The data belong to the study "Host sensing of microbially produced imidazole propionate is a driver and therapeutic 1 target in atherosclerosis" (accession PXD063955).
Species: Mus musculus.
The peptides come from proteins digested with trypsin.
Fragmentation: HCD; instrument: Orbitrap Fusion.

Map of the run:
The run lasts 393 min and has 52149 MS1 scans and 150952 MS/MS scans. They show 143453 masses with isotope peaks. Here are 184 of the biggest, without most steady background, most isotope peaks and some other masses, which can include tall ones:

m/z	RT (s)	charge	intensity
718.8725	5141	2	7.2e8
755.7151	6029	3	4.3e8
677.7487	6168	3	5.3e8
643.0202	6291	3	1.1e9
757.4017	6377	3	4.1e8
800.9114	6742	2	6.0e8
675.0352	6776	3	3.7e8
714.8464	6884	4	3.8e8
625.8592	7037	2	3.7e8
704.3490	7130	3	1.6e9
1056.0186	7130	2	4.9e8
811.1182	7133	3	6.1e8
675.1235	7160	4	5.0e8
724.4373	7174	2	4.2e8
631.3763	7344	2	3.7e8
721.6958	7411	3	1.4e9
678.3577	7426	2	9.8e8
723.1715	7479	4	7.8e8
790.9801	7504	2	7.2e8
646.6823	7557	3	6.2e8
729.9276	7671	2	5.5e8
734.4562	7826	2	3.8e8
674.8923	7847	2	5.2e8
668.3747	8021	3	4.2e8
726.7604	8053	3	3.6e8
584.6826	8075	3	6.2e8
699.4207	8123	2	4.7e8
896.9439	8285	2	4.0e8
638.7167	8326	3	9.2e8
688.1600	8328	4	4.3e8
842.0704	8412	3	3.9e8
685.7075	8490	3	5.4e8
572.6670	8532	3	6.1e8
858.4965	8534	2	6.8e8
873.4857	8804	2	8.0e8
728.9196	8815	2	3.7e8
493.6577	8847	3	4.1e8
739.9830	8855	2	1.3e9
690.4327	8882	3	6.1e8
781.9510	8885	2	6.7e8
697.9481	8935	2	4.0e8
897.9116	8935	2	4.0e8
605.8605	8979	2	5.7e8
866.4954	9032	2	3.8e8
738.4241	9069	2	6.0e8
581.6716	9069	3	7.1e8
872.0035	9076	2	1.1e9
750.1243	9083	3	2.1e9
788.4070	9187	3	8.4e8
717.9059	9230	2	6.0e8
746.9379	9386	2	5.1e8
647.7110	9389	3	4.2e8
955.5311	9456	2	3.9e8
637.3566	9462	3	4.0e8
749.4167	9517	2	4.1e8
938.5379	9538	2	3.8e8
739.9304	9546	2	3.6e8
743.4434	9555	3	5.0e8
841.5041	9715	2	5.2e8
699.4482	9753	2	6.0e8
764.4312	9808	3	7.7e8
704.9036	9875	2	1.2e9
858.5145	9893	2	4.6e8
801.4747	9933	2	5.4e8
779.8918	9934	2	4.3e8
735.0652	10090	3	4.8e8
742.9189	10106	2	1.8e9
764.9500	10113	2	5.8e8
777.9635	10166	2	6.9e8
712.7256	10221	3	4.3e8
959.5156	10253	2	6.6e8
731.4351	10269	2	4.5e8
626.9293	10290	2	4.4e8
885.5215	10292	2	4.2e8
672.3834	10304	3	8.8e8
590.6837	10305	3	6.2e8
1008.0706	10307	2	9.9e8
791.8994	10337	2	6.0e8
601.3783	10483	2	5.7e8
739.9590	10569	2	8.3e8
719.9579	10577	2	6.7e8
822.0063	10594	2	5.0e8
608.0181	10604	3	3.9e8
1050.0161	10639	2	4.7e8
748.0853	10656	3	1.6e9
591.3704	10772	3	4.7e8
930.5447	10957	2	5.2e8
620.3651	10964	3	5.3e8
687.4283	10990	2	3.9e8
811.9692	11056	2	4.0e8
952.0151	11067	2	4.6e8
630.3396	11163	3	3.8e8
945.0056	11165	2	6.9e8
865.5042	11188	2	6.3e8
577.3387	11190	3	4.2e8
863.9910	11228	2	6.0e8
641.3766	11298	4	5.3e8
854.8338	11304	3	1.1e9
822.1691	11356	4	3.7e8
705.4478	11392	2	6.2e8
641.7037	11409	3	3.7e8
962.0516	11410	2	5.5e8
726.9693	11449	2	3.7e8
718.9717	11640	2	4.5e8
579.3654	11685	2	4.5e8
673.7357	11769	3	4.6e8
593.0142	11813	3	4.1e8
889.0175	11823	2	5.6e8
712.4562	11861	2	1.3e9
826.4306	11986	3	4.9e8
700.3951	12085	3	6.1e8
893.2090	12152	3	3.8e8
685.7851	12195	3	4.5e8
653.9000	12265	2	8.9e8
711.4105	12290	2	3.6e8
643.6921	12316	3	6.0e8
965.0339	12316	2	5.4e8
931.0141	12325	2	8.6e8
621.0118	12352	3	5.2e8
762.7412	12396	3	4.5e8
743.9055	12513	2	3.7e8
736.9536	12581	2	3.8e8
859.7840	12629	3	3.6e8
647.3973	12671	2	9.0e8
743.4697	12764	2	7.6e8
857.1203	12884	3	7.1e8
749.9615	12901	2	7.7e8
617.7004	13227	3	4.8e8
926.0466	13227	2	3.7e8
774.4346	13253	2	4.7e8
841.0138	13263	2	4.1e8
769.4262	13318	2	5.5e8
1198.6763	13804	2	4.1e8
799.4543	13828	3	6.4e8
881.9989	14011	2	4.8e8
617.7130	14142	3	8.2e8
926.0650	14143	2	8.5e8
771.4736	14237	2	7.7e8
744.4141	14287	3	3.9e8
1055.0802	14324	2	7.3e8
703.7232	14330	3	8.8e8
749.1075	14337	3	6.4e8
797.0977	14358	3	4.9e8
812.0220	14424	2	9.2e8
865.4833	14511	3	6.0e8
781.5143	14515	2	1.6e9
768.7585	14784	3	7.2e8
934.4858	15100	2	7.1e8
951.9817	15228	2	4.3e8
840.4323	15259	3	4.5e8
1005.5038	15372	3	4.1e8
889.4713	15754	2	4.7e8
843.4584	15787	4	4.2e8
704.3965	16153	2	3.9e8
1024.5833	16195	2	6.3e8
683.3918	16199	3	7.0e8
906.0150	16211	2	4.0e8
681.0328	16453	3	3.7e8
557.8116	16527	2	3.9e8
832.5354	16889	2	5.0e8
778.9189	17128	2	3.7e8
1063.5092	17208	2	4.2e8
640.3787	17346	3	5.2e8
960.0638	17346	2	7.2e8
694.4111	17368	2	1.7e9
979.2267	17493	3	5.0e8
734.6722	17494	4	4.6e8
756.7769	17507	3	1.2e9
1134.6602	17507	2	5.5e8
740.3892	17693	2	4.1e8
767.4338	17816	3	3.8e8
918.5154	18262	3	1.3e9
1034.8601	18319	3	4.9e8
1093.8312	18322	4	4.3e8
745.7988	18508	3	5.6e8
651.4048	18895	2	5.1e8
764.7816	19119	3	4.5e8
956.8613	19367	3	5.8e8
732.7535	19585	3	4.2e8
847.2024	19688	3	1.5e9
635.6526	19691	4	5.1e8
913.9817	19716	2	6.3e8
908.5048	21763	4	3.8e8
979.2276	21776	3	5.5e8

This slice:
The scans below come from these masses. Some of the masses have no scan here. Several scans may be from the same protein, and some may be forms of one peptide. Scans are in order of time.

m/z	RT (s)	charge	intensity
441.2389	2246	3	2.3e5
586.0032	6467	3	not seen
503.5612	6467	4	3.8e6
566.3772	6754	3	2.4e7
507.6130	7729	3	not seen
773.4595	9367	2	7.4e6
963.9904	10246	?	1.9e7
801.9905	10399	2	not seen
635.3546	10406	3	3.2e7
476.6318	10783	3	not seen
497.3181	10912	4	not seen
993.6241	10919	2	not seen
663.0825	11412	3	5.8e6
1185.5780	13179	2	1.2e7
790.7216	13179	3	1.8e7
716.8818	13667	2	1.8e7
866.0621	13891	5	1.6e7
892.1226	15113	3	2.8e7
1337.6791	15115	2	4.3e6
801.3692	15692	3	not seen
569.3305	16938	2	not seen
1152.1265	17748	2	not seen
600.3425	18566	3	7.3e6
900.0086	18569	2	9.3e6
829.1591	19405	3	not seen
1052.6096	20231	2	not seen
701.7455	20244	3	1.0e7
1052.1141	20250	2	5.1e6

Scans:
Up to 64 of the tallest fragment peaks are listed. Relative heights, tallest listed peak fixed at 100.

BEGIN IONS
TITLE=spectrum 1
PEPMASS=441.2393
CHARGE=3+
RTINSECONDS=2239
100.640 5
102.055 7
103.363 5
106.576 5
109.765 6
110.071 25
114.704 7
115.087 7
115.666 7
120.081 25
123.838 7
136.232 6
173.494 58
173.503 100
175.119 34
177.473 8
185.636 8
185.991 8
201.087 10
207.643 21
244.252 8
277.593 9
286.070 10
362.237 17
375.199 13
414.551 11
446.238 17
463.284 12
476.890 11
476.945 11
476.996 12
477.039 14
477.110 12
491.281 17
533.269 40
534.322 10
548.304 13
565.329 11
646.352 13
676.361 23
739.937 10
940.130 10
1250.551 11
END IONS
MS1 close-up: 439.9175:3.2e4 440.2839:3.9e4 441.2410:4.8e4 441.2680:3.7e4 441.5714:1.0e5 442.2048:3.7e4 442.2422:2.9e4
Candidate: (tmtpro)-GEGQLSAAER, confident
From: Elongation factor 2 (Eef2, P58252)
Fragment assignments:
102.06	immonium E
175.12	y1
362.24	b1
375.20	y3
446.24	y4
463.28	a2
491.28	b2
533.27	y5
548.30	b3
646.35	y6
676.36	b4

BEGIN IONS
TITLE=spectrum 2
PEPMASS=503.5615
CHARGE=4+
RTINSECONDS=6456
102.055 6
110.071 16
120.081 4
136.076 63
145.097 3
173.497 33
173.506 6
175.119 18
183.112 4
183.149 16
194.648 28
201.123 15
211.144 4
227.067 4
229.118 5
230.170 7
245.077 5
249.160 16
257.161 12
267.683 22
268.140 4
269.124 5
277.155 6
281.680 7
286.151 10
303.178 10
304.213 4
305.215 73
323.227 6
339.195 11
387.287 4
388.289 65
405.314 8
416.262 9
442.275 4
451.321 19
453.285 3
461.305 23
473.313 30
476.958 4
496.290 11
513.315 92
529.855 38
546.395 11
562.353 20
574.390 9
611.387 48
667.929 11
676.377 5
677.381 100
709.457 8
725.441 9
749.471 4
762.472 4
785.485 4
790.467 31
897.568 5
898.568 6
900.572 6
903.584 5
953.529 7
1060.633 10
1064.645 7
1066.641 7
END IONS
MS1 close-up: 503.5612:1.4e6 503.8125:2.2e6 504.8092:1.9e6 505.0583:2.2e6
Candidate: K(tmtpro)EDLYLK(tmtpro)PIQR, confident
From: Elongation factor 2 (Eef2, P58252)
Fragment assignments:
102.06	immonium E
136.08	immonium Y
175.12	y1
183.15	int. PI-CO
201.12	int. DL-CO
211.14	int. PI
227.07	int. ED-H2O
229.12	int. DL
245.08	int. ED
249.16	int. LY-CO
257.16	y4++
277.16	int. LY
281.68	b2++
286.15	y2-NH3
303.18	y2
305.22	intact tag
339.20	b3++
405.31	a1
416.26	y3
473.31	y5++
496.29	y4-NH3
513.32	y4
529.86	y6++
546.40	int. LK(tmtpro)
562.35	b2
611.39	y7++
667.93	y8++
677.38	b3
709.46	int. YLK(tmtpro)
725.44	y9++
762.47	a4
790.47	b4
953.53	b5

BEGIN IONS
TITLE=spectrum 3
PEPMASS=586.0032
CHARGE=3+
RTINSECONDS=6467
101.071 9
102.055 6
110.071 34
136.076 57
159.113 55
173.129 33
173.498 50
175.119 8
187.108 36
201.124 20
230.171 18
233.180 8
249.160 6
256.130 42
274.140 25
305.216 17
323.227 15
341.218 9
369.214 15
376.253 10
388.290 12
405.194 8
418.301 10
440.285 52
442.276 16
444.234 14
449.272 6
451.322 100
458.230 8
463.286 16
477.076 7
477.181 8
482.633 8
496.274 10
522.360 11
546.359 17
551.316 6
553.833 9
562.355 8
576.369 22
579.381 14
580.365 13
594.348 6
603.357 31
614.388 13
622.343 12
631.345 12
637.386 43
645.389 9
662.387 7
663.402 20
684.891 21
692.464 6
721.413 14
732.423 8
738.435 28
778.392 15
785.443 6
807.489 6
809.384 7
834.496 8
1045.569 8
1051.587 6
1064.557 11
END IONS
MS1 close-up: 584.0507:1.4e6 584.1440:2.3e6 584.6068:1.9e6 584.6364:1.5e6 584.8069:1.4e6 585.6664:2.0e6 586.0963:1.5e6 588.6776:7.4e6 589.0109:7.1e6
Candidate: (tmtpro)-ASLSSQADLQK(tmtpro), fairly confident
From: Protein cordon-bleu (Cobl, Q5NBX1)
Fragment assignments:
101.07	immonium Q
305.22	intact tag
376.25	b1
451.32	y1
463.29	b2
562.36	y2-NH3
576.37	b3
579.38	y2
645.39	b4-H2O
663.40	b4
692.46	y3
732.42	b5-H2O
807.49	y4
1064.56	b8

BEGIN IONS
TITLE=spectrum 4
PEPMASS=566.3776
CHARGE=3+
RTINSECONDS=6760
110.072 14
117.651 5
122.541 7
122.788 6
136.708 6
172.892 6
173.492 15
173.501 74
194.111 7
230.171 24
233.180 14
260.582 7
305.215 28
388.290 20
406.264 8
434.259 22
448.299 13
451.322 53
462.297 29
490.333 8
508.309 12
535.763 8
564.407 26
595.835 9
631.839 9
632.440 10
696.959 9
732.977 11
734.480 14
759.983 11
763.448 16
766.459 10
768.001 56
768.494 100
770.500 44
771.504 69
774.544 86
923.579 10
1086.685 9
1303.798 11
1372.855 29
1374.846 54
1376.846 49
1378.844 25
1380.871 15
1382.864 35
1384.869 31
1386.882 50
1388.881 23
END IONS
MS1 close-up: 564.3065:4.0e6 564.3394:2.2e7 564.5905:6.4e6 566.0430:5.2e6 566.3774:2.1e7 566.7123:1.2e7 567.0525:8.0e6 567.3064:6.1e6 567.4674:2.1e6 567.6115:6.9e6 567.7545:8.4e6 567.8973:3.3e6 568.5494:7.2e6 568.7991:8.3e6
Candidate: (tmtpro)-EGK(tmtpro)PLLK(tmtpro), tentative
From: Elongation factor 2 (Eef2, P58252), if the peptide is right
Fragment assignments:
305.22	intact tag
406.26	a1
434.26	b1
451.32	y1
462.30	b3++
564.41	y2
632.44	y6++
774.54	y4
923.58	b3

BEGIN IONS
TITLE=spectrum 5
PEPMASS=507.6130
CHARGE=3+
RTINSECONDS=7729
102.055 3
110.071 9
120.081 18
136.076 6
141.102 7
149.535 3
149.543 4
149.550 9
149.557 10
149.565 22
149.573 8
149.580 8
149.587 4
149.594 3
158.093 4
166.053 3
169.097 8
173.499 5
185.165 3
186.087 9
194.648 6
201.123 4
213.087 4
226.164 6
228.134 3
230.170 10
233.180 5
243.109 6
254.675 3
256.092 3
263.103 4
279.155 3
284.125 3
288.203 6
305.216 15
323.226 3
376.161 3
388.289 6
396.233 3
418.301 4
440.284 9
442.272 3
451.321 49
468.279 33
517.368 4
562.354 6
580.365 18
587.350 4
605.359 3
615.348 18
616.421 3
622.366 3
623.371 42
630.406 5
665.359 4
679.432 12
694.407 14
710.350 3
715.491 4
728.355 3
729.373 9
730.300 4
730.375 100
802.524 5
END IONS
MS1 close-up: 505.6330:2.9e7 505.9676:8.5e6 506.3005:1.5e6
Candidate: (tmtpro)-YFDPAN(deam)GK(tmtpro), confident
From: Elongation factor 2 (Eef2, P58252)
Fragment assignments:
120.08	immonium F
136.08	immonium Y
141.10	int. PA-CO
169.10	int. PA
213.09	int. DP
226.16	y1++
254.68	y2++
263.10	int. FD
284.13	int. DPA
305.22	intact tag
396.23	y5++
440.28	a1
451.32	y1
468.28	b1
587.35	a2
605.36	y3-H2O
615.35	b2
623.37	y3
694.41	y4
730.38	b3

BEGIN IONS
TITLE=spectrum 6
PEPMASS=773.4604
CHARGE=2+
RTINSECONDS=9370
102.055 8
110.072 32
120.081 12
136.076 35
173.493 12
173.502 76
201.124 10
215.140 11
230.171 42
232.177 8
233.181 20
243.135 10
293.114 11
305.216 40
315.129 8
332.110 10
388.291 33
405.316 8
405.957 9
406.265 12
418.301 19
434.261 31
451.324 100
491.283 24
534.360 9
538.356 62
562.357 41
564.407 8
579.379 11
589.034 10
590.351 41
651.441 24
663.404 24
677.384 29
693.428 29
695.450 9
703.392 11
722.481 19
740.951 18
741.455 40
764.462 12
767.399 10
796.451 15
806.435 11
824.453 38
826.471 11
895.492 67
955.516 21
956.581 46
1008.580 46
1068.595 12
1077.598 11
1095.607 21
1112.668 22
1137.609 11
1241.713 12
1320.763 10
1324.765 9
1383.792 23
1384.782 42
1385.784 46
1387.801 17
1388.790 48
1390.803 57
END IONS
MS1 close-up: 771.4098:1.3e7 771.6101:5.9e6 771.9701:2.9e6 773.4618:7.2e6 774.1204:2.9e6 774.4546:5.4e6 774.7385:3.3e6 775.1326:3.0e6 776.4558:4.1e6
Candidate: (tmtpro)-EGVSFAISK(tmtpro), confident
From: SWI/SNF-related matrix-associated actin-dependent regulator of chromatin subfamily A-like protein 1 (Smarcal1, Q8BJL0)
Fragment assignments:
102.06	immonium E
120.08	immonium F
201.12	int. IS
305.22	intact tag
406.27	a1
434.26	b1
451.32	y1
491.28	b2
538.36	y2
562.36	a3
590.35	b3
651.44	y3
677.38	b4
722.48	y4
764.46	precursor-H2O++
824.45	b5
895.49	b6
956.58	y6
1008.58	b7
1077.60	b8-H2O
1095.61	b8
1112.67	y8

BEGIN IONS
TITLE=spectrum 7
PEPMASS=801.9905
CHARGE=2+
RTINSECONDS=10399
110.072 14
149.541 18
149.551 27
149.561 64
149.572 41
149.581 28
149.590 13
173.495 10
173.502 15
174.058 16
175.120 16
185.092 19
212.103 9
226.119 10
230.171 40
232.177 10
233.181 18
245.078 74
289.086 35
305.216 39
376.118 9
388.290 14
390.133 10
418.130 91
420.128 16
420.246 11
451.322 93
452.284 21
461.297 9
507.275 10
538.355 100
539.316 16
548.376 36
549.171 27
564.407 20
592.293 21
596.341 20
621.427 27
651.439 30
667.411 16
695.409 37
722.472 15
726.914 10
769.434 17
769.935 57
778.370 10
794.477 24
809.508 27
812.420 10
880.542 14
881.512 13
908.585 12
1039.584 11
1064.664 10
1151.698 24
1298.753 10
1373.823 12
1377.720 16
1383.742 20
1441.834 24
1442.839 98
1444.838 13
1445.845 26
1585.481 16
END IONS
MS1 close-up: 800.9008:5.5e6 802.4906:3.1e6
Candidate: (tmtpro)-FSGVVSTGLK(tmtpro), confident
From: Elongation factor 2 (Eef2, P58252)
Fragment assignments:
305.22	intact tag
451.32	y1
452.28	b1
539.32	b2
564.41	y2
596.34	b3
621.43	y3
667.41	a4
695.41	b4
722.47	y4
794.48	b5
809.51	y5
881.51	b6
908.59	y6
1039.58	b8
1064.66	y8
1151.70	y9

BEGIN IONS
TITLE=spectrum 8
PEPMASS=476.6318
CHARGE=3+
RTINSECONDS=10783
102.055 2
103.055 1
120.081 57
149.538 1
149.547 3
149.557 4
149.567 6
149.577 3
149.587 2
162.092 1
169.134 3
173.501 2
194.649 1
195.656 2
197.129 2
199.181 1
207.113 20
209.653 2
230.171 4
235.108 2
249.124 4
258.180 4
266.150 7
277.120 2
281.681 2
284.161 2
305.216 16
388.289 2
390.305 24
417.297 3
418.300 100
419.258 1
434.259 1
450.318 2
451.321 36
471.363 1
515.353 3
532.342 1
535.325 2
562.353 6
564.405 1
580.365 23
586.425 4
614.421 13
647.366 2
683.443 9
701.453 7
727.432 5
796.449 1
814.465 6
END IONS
Candidate: no peptide assigned

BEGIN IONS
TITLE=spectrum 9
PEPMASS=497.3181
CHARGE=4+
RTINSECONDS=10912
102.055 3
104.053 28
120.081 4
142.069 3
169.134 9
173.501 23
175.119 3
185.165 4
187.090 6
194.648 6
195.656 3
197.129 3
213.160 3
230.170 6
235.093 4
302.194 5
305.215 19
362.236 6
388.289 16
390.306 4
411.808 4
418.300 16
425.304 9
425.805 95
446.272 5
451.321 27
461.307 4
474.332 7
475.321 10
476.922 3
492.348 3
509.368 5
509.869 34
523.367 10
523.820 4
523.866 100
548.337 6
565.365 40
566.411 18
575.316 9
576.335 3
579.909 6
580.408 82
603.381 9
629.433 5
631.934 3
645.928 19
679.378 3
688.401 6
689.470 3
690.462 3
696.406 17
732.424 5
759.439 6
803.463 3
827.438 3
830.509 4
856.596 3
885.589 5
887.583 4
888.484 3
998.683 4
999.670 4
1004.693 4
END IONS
Candidate: (tmtpro)-IK(tmtpro)PVLMMNK(tmtpro), confident
From: Elongation factor 2 (Eef2, P58252)
Fragment assignments:
104.05	immonium M
169.13	int. PV-CO
185.17	int. VL-CO
197.13	int. PV
213.16	int. VL
305.22	intact tag
390.31	a1
418.30	b1
425.81	b2++
451.32	y1
474.33	b3++
523.87	b4++
548.34	y2-NH3
565.37	y2
580.41	b5++
629.43	int. K(tmtpro)PV
645.93	b6++
679.38	y3-NH3
696.41	y3
827.44	y4

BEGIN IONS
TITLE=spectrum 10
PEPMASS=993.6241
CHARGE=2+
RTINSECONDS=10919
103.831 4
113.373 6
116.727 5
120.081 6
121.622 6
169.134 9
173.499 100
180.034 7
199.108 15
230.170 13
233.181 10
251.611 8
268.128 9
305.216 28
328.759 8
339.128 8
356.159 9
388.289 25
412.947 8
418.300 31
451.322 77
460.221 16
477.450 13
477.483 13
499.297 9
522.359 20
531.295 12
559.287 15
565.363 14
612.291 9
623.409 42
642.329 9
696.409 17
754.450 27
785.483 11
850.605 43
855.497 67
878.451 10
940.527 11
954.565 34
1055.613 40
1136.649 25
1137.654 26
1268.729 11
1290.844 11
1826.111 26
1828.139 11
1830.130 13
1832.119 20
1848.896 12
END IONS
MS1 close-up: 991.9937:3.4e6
Same neutral mass as scan 9, at another charge and at about the same time. Shared peaks include that scan's b1, y1, y2 and y3.
Candidate: (tmtpro)-IK(tmtpro)PVLMMNK(tmtpro), confident
From: Elongation factor 2 (Eef2, P58252)
Fragment assignments:
305.22	intact tag
418.30	b1
451.32	y1
565.36	y2
696.41	y3
850.61	b2
940.53	y5
1136.65	y7
1137.65	y7 isotope
1290.84	b6

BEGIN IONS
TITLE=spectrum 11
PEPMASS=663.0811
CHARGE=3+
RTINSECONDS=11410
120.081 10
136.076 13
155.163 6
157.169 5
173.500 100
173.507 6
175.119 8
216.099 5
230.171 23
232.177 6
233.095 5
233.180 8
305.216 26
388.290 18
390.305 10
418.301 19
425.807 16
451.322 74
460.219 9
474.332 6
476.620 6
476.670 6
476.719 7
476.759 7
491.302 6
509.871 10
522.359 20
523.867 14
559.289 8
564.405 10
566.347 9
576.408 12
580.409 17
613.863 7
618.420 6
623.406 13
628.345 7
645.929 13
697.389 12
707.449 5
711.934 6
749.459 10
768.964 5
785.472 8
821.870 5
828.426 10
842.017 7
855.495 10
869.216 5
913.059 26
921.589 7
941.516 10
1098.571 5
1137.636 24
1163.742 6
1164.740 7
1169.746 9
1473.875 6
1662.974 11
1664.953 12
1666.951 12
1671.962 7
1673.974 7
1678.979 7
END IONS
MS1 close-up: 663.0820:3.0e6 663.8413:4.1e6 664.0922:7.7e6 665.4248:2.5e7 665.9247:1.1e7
Relative to scan 9, this peptide measures about 0.98 Da heavier. Recurring here: that scan's b1, b2++, b3++, b4++, b5++, b6++ and y1. Moved by the same mass: that scan's y2 to 566.35, y3 to 697.39, y4 to 828.43.
Candidate: (tmtpro)-IK(tmtpro)PVLMMN(deam)K(tmtpro), confident
From: Elongation factor 2 (Eef2, P58252)
Fragment assignments:
305.22	intact tag
390.31	a1
418.30	b1
425.81	b2++
451.32	y1
474.33	b3++
523.87	b4++
566.35	y2
580.41	b5++
645.93	b6++
697.39	y3
768.96	b8++
785.47	y8++
828.43	y4
941.52	y5
1137.64	y7

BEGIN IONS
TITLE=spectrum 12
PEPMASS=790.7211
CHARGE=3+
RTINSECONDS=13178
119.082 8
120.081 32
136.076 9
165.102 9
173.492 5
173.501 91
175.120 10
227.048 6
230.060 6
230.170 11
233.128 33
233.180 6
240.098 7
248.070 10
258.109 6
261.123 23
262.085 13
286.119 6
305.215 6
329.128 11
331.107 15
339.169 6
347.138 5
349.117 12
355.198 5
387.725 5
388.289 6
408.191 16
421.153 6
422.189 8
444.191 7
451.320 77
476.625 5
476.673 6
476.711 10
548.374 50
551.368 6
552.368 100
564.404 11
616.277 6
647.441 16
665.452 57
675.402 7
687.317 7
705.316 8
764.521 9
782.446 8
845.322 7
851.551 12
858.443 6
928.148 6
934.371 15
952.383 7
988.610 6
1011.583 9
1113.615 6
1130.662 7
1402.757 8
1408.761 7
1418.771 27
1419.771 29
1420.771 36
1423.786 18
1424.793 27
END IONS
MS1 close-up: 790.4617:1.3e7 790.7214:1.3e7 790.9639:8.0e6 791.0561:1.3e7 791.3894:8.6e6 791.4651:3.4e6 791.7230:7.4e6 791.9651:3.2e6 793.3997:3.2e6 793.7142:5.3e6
Candidate: TC(cam)SLTAASC(cam)PYFC(cam)SVLTK(tmtpro), confident
From: Ribonuclease inhibitor (Rnh1, Q91VI7)
Fragment assignments:
120.08	immonium F
136.08	immonium Y
230.06	int. C(cam)S-H2O
233.13	int. PY-CO
248.07	int. C(cam)S
261.12	int. PY
262.09	b2
305.22	intact tag
329.13	int. C(cam)SV-H2O
331.11	b3-H2O
347.14	int. C(cam)SV
349.12	b3
408.19	int. PYF
421.15	int. C(cam)PY
444.19	b4-H2O
451.32	y1
552.37	y2
616.28	b6-H2O
647.44	y3-H2O
665.45	y3
687.32	b7-H2O
705.32	b7
764.52	y4
851.55	y5
934.37	b9-H2O
952.38	b9
1011.58	y6
1418.77	y9
1419.77	y9 isotope
1420.77	y9 2nd isotope

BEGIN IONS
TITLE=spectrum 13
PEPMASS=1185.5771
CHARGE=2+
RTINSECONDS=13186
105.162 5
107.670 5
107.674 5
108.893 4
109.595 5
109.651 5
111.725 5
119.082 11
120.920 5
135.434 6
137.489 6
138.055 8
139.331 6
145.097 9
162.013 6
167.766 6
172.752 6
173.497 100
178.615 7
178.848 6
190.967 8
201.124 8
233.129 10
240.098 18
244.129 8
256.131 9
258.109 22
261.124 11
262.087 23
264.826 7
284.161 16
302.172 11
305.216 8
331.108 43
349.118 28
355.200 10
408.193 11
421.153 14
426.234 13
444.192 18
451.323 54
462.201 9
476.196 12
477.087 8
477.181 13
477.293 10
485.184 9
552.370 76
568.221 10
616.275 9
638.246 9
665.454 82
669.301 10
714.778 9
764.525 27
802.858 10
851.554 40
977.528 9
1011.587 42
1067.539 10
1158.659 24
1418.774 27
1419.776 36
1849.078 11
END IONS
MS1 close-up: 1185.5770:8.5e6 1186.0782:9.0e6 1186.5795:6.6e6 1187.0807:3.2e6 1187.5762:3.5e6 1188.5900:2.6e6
Same neutral mass as scan 12, in a different charge state and at about the same time. Recurring here: that scan's b3, y1, y2, y3, y4, y5, y6 and y9.
Candidate: TC(cam)SLTAASC(cam)PYFC(cam)SVLTK(tmtpro), confident
From: Ribonuclease inhibitor (Rnh1, Q91VI7)
Fragment assignments:
201.12	int. SL
233.13	int. PY-CO
244.13	int. TAA
261.12	int. PY
262.09	b2
284.16	int. SLT-H2O
302.17	int. SLT
305.22	intact tag
331.11	b3-H2O
349.12	b3
408.19	int. PYF
421.15	int. C(cam)PY
444.19	b4-H2O
451.32	y1
462.20	b4
552.37	y2
568.22	int. C(cam)PYF
616.28	b6-H2O
665.45	y3
764.53	y4
851.55	y5
1011.59	y6
1158.66	y7
1418.77	y9
1419.78	y9 isotope

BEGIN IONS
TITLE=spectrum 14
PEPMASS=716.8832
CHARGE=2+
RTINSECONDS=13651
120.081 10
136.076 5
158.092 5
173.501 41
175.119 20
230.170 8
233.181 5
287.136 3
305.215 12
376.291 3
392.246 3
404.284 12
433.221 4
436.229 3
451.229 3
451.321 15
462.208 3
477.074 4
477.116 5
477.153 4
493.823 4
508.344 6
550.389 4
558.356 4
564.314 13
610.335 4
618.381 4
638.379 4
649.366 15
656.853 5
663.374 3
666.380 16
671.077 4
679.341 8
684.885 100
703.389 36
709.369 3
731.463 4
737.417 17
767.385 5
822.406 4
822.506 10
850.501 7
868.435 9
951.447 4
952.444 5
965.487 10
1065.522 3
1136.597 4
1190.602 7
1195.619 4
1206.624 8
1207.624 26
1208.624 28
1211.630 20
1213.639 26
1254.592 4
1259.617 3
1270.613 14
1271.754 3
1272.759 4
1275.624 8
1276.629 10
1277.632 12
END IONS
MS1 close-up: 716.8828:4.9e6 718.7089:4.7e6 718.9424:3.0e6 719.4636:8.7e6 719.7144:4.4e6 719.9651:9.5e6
Candidate: (tmtpro)-VFDAIM(ox)NFR, confident
From: Elongation factor 2 (Eef2, P58252)
Fragment assignments:
120.08	immonium F
158.09	y1-NH3
175.12	y1
305.22	intact tag
376.29	a1
404.28	b1
436.23	y3
638.38	a3
666.38	b3
684.89	precursor-CH4SO++
703.39	y6-CH4SO
737.42	b4
767.39	y6
822.51	a5
850.50	b5
965.49	y8-CH4SO

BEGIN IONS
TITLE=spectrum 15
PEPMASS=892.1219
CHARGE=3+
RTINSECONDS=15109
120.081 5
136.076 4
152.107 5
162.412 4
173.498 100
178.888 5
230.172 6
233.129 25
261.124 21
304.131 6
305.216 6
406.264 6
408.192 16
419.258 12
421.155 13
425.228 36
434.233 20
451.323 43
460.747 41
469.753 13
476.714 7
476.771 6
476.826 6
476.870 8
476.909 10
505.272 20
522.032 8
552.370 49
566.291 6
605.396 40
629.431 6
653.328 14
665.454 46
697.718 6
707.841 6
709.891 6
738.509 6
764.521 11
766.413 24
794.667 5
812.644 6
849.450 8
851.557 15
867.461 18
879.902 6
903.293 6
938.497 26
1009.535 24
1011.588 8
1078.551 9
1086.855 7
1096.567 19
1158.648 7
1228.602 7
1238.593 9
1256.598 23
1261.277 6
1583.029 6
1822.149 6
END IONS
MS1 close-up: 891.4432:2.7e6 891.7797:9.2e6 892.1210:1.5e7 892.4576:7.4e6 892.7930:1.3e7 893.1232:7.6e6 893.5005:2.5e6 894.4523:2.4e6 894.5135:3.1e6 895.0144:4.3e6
Relative to scan 12, this peptide measures about 304.20 Da heavier. Shared peaks include that scan's y1, y2, y3, y4, y5 and y6. Shifted by that mass: that scan's b2 to 566.29, b3 to 653.33, b7 to 1009.54, b9 to 1256.60.
Candidate: (tmtpro)-TC(cam)SLTAASC(cam)PYFC(cam)SVLTK(tmtpro), confident
From: Ribonuclease inhibitor (Rnh1, Q91VI7)
Fragment assignments:
120.08	immonium F
136.08	immonium Y
233.13	int. PY-CO
261.12	int. PY
305.22	intact tag
406.26	b1
408.19	int. PYF
421.16	int. C(cam)PY
451.32	y1
552.37	y2
566.29	b2
653.33	b3
665.45	y3
709.89	y9++
764.52	y4
766.41	b4
849.45	b5-H2O
851.56	y5
867.46	b5
938.50	b6
1009.54	b7
1011.59	y6
1078.55	b8-H2O
1096.57	b8
1158.65	y7
1228.60	a9
1238.59	b9-H2O
1256.60	b9

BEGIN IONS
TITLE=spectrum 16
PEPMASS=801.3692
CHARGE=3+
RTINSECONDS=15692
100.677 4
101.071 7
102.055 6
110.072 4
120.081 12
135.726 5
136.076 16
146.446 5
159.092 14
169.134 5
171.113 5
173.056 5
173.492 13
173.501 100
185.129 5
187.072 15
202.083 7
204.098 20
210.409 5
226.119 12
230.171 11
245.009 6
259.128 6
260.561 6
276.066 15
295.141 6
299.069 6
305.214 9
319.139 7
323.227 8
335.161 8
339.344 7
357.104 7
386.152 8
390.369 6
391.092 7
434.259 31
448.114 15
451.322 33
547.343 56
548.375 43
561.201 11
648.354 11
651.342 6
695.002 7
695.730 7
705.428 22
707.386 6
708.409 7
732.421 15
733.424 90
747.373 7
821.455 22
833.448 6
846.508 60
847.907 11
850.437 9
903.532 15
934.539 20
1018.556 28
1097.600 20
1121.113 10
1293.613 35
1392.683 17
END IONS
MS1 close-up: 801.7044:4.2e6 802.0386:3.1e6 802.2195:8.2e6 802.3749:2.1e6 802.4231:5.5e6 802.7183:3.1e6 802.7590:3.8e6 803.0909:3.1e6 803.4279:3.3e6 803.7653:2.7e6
Candidate: (tmtpro)-ELWLGDC(cam)DVTNSGC(cam)SSLAN, confident
From: Ribonuclease inhibitor (Rnh1, Q91VI7)
Fragment assignments:
102.06	immonium E
159.09	immonium W
187.07	y2-NH3
204.10	y2
305.21	intact tag
391.09	int. DC(cam)D
434.26	b1
448.11	int. GDC(cam)D
547.34	b2
705.43	a3
733.42	b3
846.51	b4
903.53	b5
1018.56	b6
1293.61	b8
1392.68	b9

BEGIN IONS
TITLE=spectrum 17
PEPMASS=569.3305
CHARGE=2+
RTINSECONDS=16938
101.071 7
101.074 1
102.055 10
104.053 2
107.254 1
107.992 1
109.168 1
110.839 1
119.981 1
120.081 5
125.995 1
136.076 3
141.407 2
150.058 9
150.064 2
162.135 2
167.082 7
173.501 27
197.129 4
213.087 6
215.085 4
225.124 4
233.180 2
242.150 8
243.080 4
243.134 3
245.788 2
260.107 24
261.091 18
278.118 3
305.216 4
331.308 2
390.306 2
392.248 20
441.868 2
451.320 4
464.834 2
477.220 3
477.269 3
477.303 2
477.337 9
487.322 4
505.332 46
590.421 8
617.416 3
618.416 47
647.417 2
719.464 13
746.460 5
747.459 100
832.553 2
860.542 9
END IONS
Candidate: (tmtpro)-SLLELQM, confident
From: Ribonuclease inhibitor (Rnh1, Q91VI7)
Fragment assignments:
101.07	immonium Q
102.06	immonium E
104.05	immonium M
150.06	y1
225.12	int. LE-H2O
242.15	int. LQ
243.13	int. LE
260.11	y2-H2O
261.09	y2-NH3
278.12	y2
305.22	intact tag
392.25	b1
477.34	a2
487.32	b2-H2O
505.33	b2
590.42	a3
618.42	b3
719.46	a4
747.46	b4
832.55	a5
860.54	b5

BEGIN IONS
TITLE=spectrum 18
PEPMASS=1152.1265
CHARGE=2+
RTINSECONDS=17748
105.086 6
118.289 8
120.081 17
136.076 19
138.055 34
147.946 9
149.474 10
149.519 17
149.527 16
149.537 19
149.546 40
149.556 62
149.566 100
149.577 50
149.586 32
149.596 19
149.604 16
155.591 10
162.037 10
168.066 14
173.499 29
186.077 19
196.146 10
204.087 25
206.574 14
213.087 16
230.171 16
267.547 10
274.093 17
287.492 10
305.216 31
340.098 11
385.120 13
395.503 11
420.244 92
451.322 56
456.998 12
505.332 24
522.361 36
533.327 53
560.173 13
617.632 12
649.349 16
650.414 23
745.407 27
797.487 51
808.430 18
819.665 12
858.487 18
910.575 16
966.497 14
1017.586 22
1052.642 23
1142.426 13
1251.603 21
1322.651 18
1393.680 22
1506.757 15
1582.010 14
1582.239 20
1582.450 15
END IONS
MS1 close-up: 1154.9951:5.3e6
Candidate: (tmtpro)-DIPDLYDDAAIFQAK(tmtpro), confident
From: Squalene monooxygenase (Sqle, P52019)
Fragment assignments:
120.08	immonium F
136.08	immonium Y
305.22	intact tag
420.24	b1
451.32	y1
505.33	a2
522.36	y2
533.33	b2
650.41	y3
745.41	b4
797.49	y4
858.49	b5
910.58	y5
1052.64	y7
1251.60	b8
1322.65	b9
1393.68	b10
1506.76	b11

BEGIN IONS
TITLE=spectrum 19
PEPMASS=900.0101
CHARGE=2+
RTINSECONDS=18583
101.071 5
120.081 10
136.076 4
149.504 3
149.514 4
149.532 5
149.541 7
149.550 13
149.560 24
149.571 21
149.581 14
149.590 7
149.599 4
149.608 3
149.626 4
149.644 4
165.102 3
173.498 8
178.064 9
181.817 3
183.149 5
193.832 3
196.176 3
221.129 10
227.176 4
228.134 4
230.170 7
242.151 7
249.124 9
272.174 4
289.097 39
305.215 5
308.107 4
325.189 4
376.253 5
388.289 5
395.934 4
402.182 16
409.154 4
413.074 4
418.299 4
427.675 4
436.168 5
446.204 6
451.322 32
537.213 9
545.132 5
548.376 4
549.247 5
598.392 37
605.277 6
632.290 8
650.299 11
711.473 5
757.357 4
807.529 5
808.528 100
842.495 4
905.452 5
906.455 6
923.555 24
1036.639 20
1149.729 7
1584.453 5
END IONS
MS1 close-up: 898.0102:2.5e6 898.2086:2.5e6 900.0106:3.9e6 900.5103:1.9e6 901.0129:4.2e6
Candidate: TFC(cam)QLILDPIFK(tmtpro), confident
From: Elongation factor 2 (Eef2, P58252)
Fragment assignments:
101.07	immonium Q
120.08	immonium F
221.13	a2
227.18	int. LI
242.15	int. QL
249.12	b2
289.10	int. C(cam)Q
305.22	intact tag
308.11	int. FC(cam)
402.18	int. C(cam)QL
409.15	b3
436.17	int. FC(cam)Q
451.32	y1
537.21	b4
549.25	int. FC(cam)QL
598.39	y2
632.29	b5-H2O
650.30	b5
711.47	y3
808.53	y4
923.56	y5
1036.64	y6
1149.73	y7

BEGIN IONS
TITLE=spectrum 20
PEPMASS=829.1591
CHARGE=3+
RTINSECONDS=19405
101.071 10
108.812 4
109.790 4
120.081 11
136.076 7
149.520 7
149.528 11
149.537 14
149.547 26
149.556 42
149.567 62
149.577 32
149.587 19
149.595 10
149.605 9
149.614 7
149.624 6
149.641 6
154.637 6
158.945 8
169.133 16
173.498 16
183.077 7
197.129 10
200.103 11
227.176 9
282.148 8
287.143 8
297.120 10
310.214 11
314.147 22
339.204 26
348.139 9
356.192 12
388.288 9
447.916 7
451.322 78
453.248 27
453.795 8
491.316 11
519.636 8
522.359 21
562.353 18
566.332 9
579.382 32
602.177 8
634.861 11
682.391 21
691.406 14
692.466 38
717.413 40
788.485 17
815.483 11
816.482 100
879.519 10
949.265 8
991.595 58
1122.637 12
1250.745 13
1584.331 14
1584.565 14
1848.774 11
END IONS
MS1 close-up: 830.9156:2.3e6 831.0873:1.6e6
Candidate: (tmtpro)-VSPEVPLQNILPVIC(cam)AK(tmtpro), fairly confident
From: Protein cordon-bleu (Cobl, Q5NBX1)
Fragment assignments:
101.07	immonium Q
310.21	int. VPL
339.20	int. PLQ
356.19	int. LQN
451.32	y1
453.25	int. PLQN
491.32	b2
522.36	y2
566.33	int. PLQNI
682.39	y3
717.41	b4
788.49	a5
816.48	b5
991.60	y6

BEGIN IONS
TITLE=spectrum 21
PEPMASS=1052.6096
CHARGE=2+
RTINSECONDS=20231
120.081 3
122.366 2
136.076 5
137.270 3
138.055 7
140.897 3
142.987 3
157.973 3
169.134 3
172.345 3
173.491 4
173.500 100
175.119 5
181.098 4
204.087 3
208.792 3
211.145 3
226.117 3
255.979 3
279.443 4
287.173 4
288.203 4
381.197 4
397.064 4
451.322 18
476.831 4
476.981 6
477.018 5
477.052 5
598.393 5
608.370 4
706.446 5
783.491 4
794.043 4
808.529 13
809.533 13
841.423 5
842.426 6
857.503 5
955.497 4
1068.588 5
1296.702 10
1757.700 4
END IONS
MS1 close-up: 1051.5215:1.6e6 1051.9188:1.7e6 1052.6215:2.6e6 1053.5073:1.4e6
Against scan 19, the neutral mass is about 305.20 Da heavier. The peaks in common include that scan's y1, y2 and y4. Shifted by that mass: scan 19's b4 to 842.43, b5 to 955.50.
Candidate: (tmtpro)-TFC(cam)Q(deam)LILDPIFK(tmtpro), leaning
From: Elongation factor 2 (Eef2, P58252), if the peptide is right
Fragment assignments:
120.08	immonium F
451.32	y1
598.39	y2
808.53	y4
842.43	b4
955.50	b5
1068.59	b6
1296.70	b8

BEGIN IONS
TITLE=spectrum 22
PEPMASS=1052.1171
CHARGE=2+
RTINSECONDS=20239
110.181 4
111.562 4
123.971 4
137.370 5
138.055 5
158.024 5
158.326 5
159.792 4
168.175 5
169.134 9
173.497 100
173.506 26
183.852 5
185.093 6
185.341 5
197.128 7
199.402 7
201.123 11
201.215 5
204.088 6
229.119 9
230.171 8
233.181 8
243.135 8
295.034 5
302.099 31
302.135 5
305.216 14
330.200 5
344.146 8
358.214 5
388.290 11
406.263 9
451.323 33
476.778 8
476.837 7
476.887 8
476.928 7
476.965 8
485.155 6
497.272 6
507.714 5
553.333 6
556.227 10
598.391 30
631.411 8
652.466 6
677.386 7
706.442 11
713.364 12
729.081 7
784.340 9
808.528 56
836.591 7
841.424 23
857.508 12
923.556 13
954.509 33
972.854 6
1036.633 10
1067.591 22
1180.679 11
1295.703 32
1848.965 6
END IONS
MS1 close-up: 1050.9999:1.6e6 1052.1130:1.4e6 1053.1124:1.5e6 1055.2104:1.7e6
Compared with scan 19, this peptide measures about 304.21 Da heavier. Recurring here: scan 19's y1, y2, y4, y5 and y6. Shifted by that mass: scan 19's b2 to 553.33, b3 to 713.36, b4 to 841.42, b5 to 954.51.
Candidate: (tmtpro)-TFC(cam)QLILDPIFK(tmtpro), confident
From: Elongation factor 2 (Eef2, P58252)
Fragment assignments:
305.22	intact tag
358.21	int. PIF
406.26	b1
451.32	y1
553.33	b2
598.39	y2
713.36	b3
808.53	y4
841.42	b4
923.56	y5
954.51	b5
1036.63	y6
1067.59	b6
1180.68	b7
1295.70	b8

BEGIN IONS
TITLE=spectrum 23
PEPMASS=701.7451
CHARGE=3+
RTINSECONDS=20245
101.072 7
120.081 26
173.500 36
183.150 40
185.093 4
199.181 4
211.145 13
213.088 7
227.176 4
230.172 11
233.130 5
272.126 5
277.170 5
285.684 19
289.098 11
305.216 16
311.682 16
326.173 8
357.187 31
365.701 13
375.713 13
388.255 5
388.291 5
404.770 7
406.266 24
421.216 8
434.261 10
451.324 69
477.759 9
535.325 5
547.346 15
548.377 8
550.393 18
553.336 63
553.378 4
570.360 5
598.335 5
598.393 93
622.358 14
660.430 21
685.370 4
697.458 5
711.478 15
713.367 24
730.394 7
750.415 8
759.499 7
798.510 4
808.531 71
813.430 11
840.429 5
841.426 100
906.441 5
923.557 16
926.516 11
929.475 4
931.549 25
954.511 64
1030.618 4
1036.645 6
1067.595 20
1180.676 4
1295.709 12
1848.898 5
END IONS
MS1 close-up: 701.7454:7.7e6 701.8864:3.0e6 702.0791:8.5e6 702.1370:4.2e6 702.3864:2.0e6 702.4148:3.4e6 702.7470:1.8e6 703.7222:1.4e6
Same neutral mass as scan 22, at another charge and at about the same time. Recurring here: that scan's b6, b7, b8, y1, y2, y4, y5 and y6.
Candidate: (tmtpro)-TFC(cam)QLILDPIFK(tmtpro), confident
From: Elongation factor 2 (Eef2, P58252)
Fragment assignments:
101.07	immonium Q
120.08	immonium F
183.15	int. PI-CO
185.09	int. DP-CO
199.18	int. LI-CO
211.15	int. PI
213.09	int. DP
227.18	int. LI
289.10	int. C(cam)Q
305.22	intact tag
326.17	int. LDP
404.77	y4++
406.27	b1
451.32	y1
535.33	b2-H2O
553.34	b2
598.39	y2
685.37	a3
711.48	y3
713.37	b3
808.53	y4
813.43	a4
841.43	b4
923.56	y5
926.52	a5
954.51	b5
1036.65	y6
1067.60	b6
1180.68	b7
1295.71	b8
Apparently also in the isolation window: (tmtpro)-EILVGDVGQTVDDPYTTFVK(tmtpro), charge 4, m/z 701.89; its peaks: b2 547.35, y2 550.39, b3 660.43, y3 697.46, b4 759.50, y4 798.51, b6 931.55, b7 1030.62

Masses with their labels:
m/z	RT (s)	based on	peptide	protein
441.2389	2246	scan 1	(tmtpro)-GEGQLSAAER	Eef2
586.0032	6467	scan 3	(tmtpro)-ASLSSQADLQK(tmtpro)	Cobl
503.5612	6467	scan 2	K(tmtpro)EDLYLK(tmtpro)PIQR	Eef2
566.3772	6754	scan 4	(tmtpro)-EGK(tmtpro)PLLK(tmtpro) (only a guess)	Eef2, if the peptide is right
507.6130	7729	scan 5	(tmtpro)-YFDPAN(deam)GK(tmtpro)	Eef2
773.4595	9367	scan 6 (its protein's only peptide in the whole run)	(tmtpro)-EGVSFAISK(tmtpro)	Smarcal1 (rests on one peptide)
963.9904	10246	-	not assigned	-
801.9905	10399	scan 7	(tmtpro)-FSGVVSTGLK(tmtpro)	Eef2
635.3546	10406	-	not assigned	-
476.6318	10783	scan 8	not assigned	-
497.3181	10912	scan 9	(tmtpro)-IK(tmtpro)PVLMMNK(tmtpro)	Eef2
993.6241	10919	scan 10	(tmtpro)-IK(tmtpro)PVLMMNK(tmtpro)	Eef2
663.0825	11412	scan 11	(tmtpro)-IK(tmtpro)PVLMMN(deam)K(tmtpro)	Eef2
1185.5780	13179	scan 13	TC(cam)SLTAASC(cam)PYFC(cam)SVLTK(tmtpro)	Rnh1
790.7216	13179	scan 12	TC(cam)SLTAASC(cam)PYFC(cam)SVLTK(tmtpro)	Rnh1
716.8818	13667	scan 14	(tmtpro)-VFDAIM(ox)NFR	Eef2
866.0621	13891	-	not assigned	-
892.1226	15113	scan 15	(tmtpro)-TC(cam)SLTAASC(cam)PYFC(cam)SVLTK(tmtpro)	Rnh1
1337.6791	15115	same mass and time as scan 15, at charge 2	(tmtpro)-TC(cam)SLTAASC(cam)PYFC(cam)SVLTK(tmtpro)	Rnh1
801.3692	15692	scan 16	(tmtpro)-ELWLGDC(cam)DVTNSGC(cam)SSLAN	Rnh1
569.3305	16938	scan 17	(tmtpro)-SLLELQM	Rnh1
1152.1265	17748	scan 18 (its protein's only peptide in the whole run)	(tmtpro)-DIPDLYDDAAIFQAK(tmtpro)	Sqle (rests on one peptide)
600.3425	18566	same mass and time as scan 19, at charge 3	TFC(cam)QLILDPIFK(tmtpro)	Eef2
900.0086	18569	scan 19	TFC(cam)QLILDPIFK(tmtpro)	Eef2
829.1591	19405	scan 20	(tmtpro)-VSPEVPLQNILPVIC(cam)AK(tmtpro)	Cobl
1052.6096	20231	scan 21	(tmtpro)-TFC(cam)Q(deam)LILDPIFK(tmtpro) (uncertain)	Eef2, if the peptide is right
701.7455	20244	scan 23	(tmtpro)-TFC(cam)QLILDPIFK(tmtpro)	Eef2
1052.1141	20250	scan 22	(tmtpro)-TFC(cam)QLILDPIFK(tmtpro)	Eef2

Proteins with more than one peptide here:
- Scans 1, 2, 5, 7, 9, 10, 11, 14, 19, 22 and 23: 7 peptides of Elongation factor 2 (Eef2, P58252). These scans cover residues 151-159, 240-249, 265-272, 288-308, 417-426 and 439-449 of its 858 residues. Scans 4 and 21 may belong here too.
- Scans 3 and 20: 2 peptides of Protein cordon-bleu (Cobl, Q5NBX1). These scans cover residues 171-187 and 345-355 of its 1337 residues.
- Scans 12, 13, 15, 16 and 17: 3 peptides of Ribonuclease inhibitor (Rnh1, Q91VI7). These scans cover residues 317-334, 337-343 and 369-387 of its 456 residues.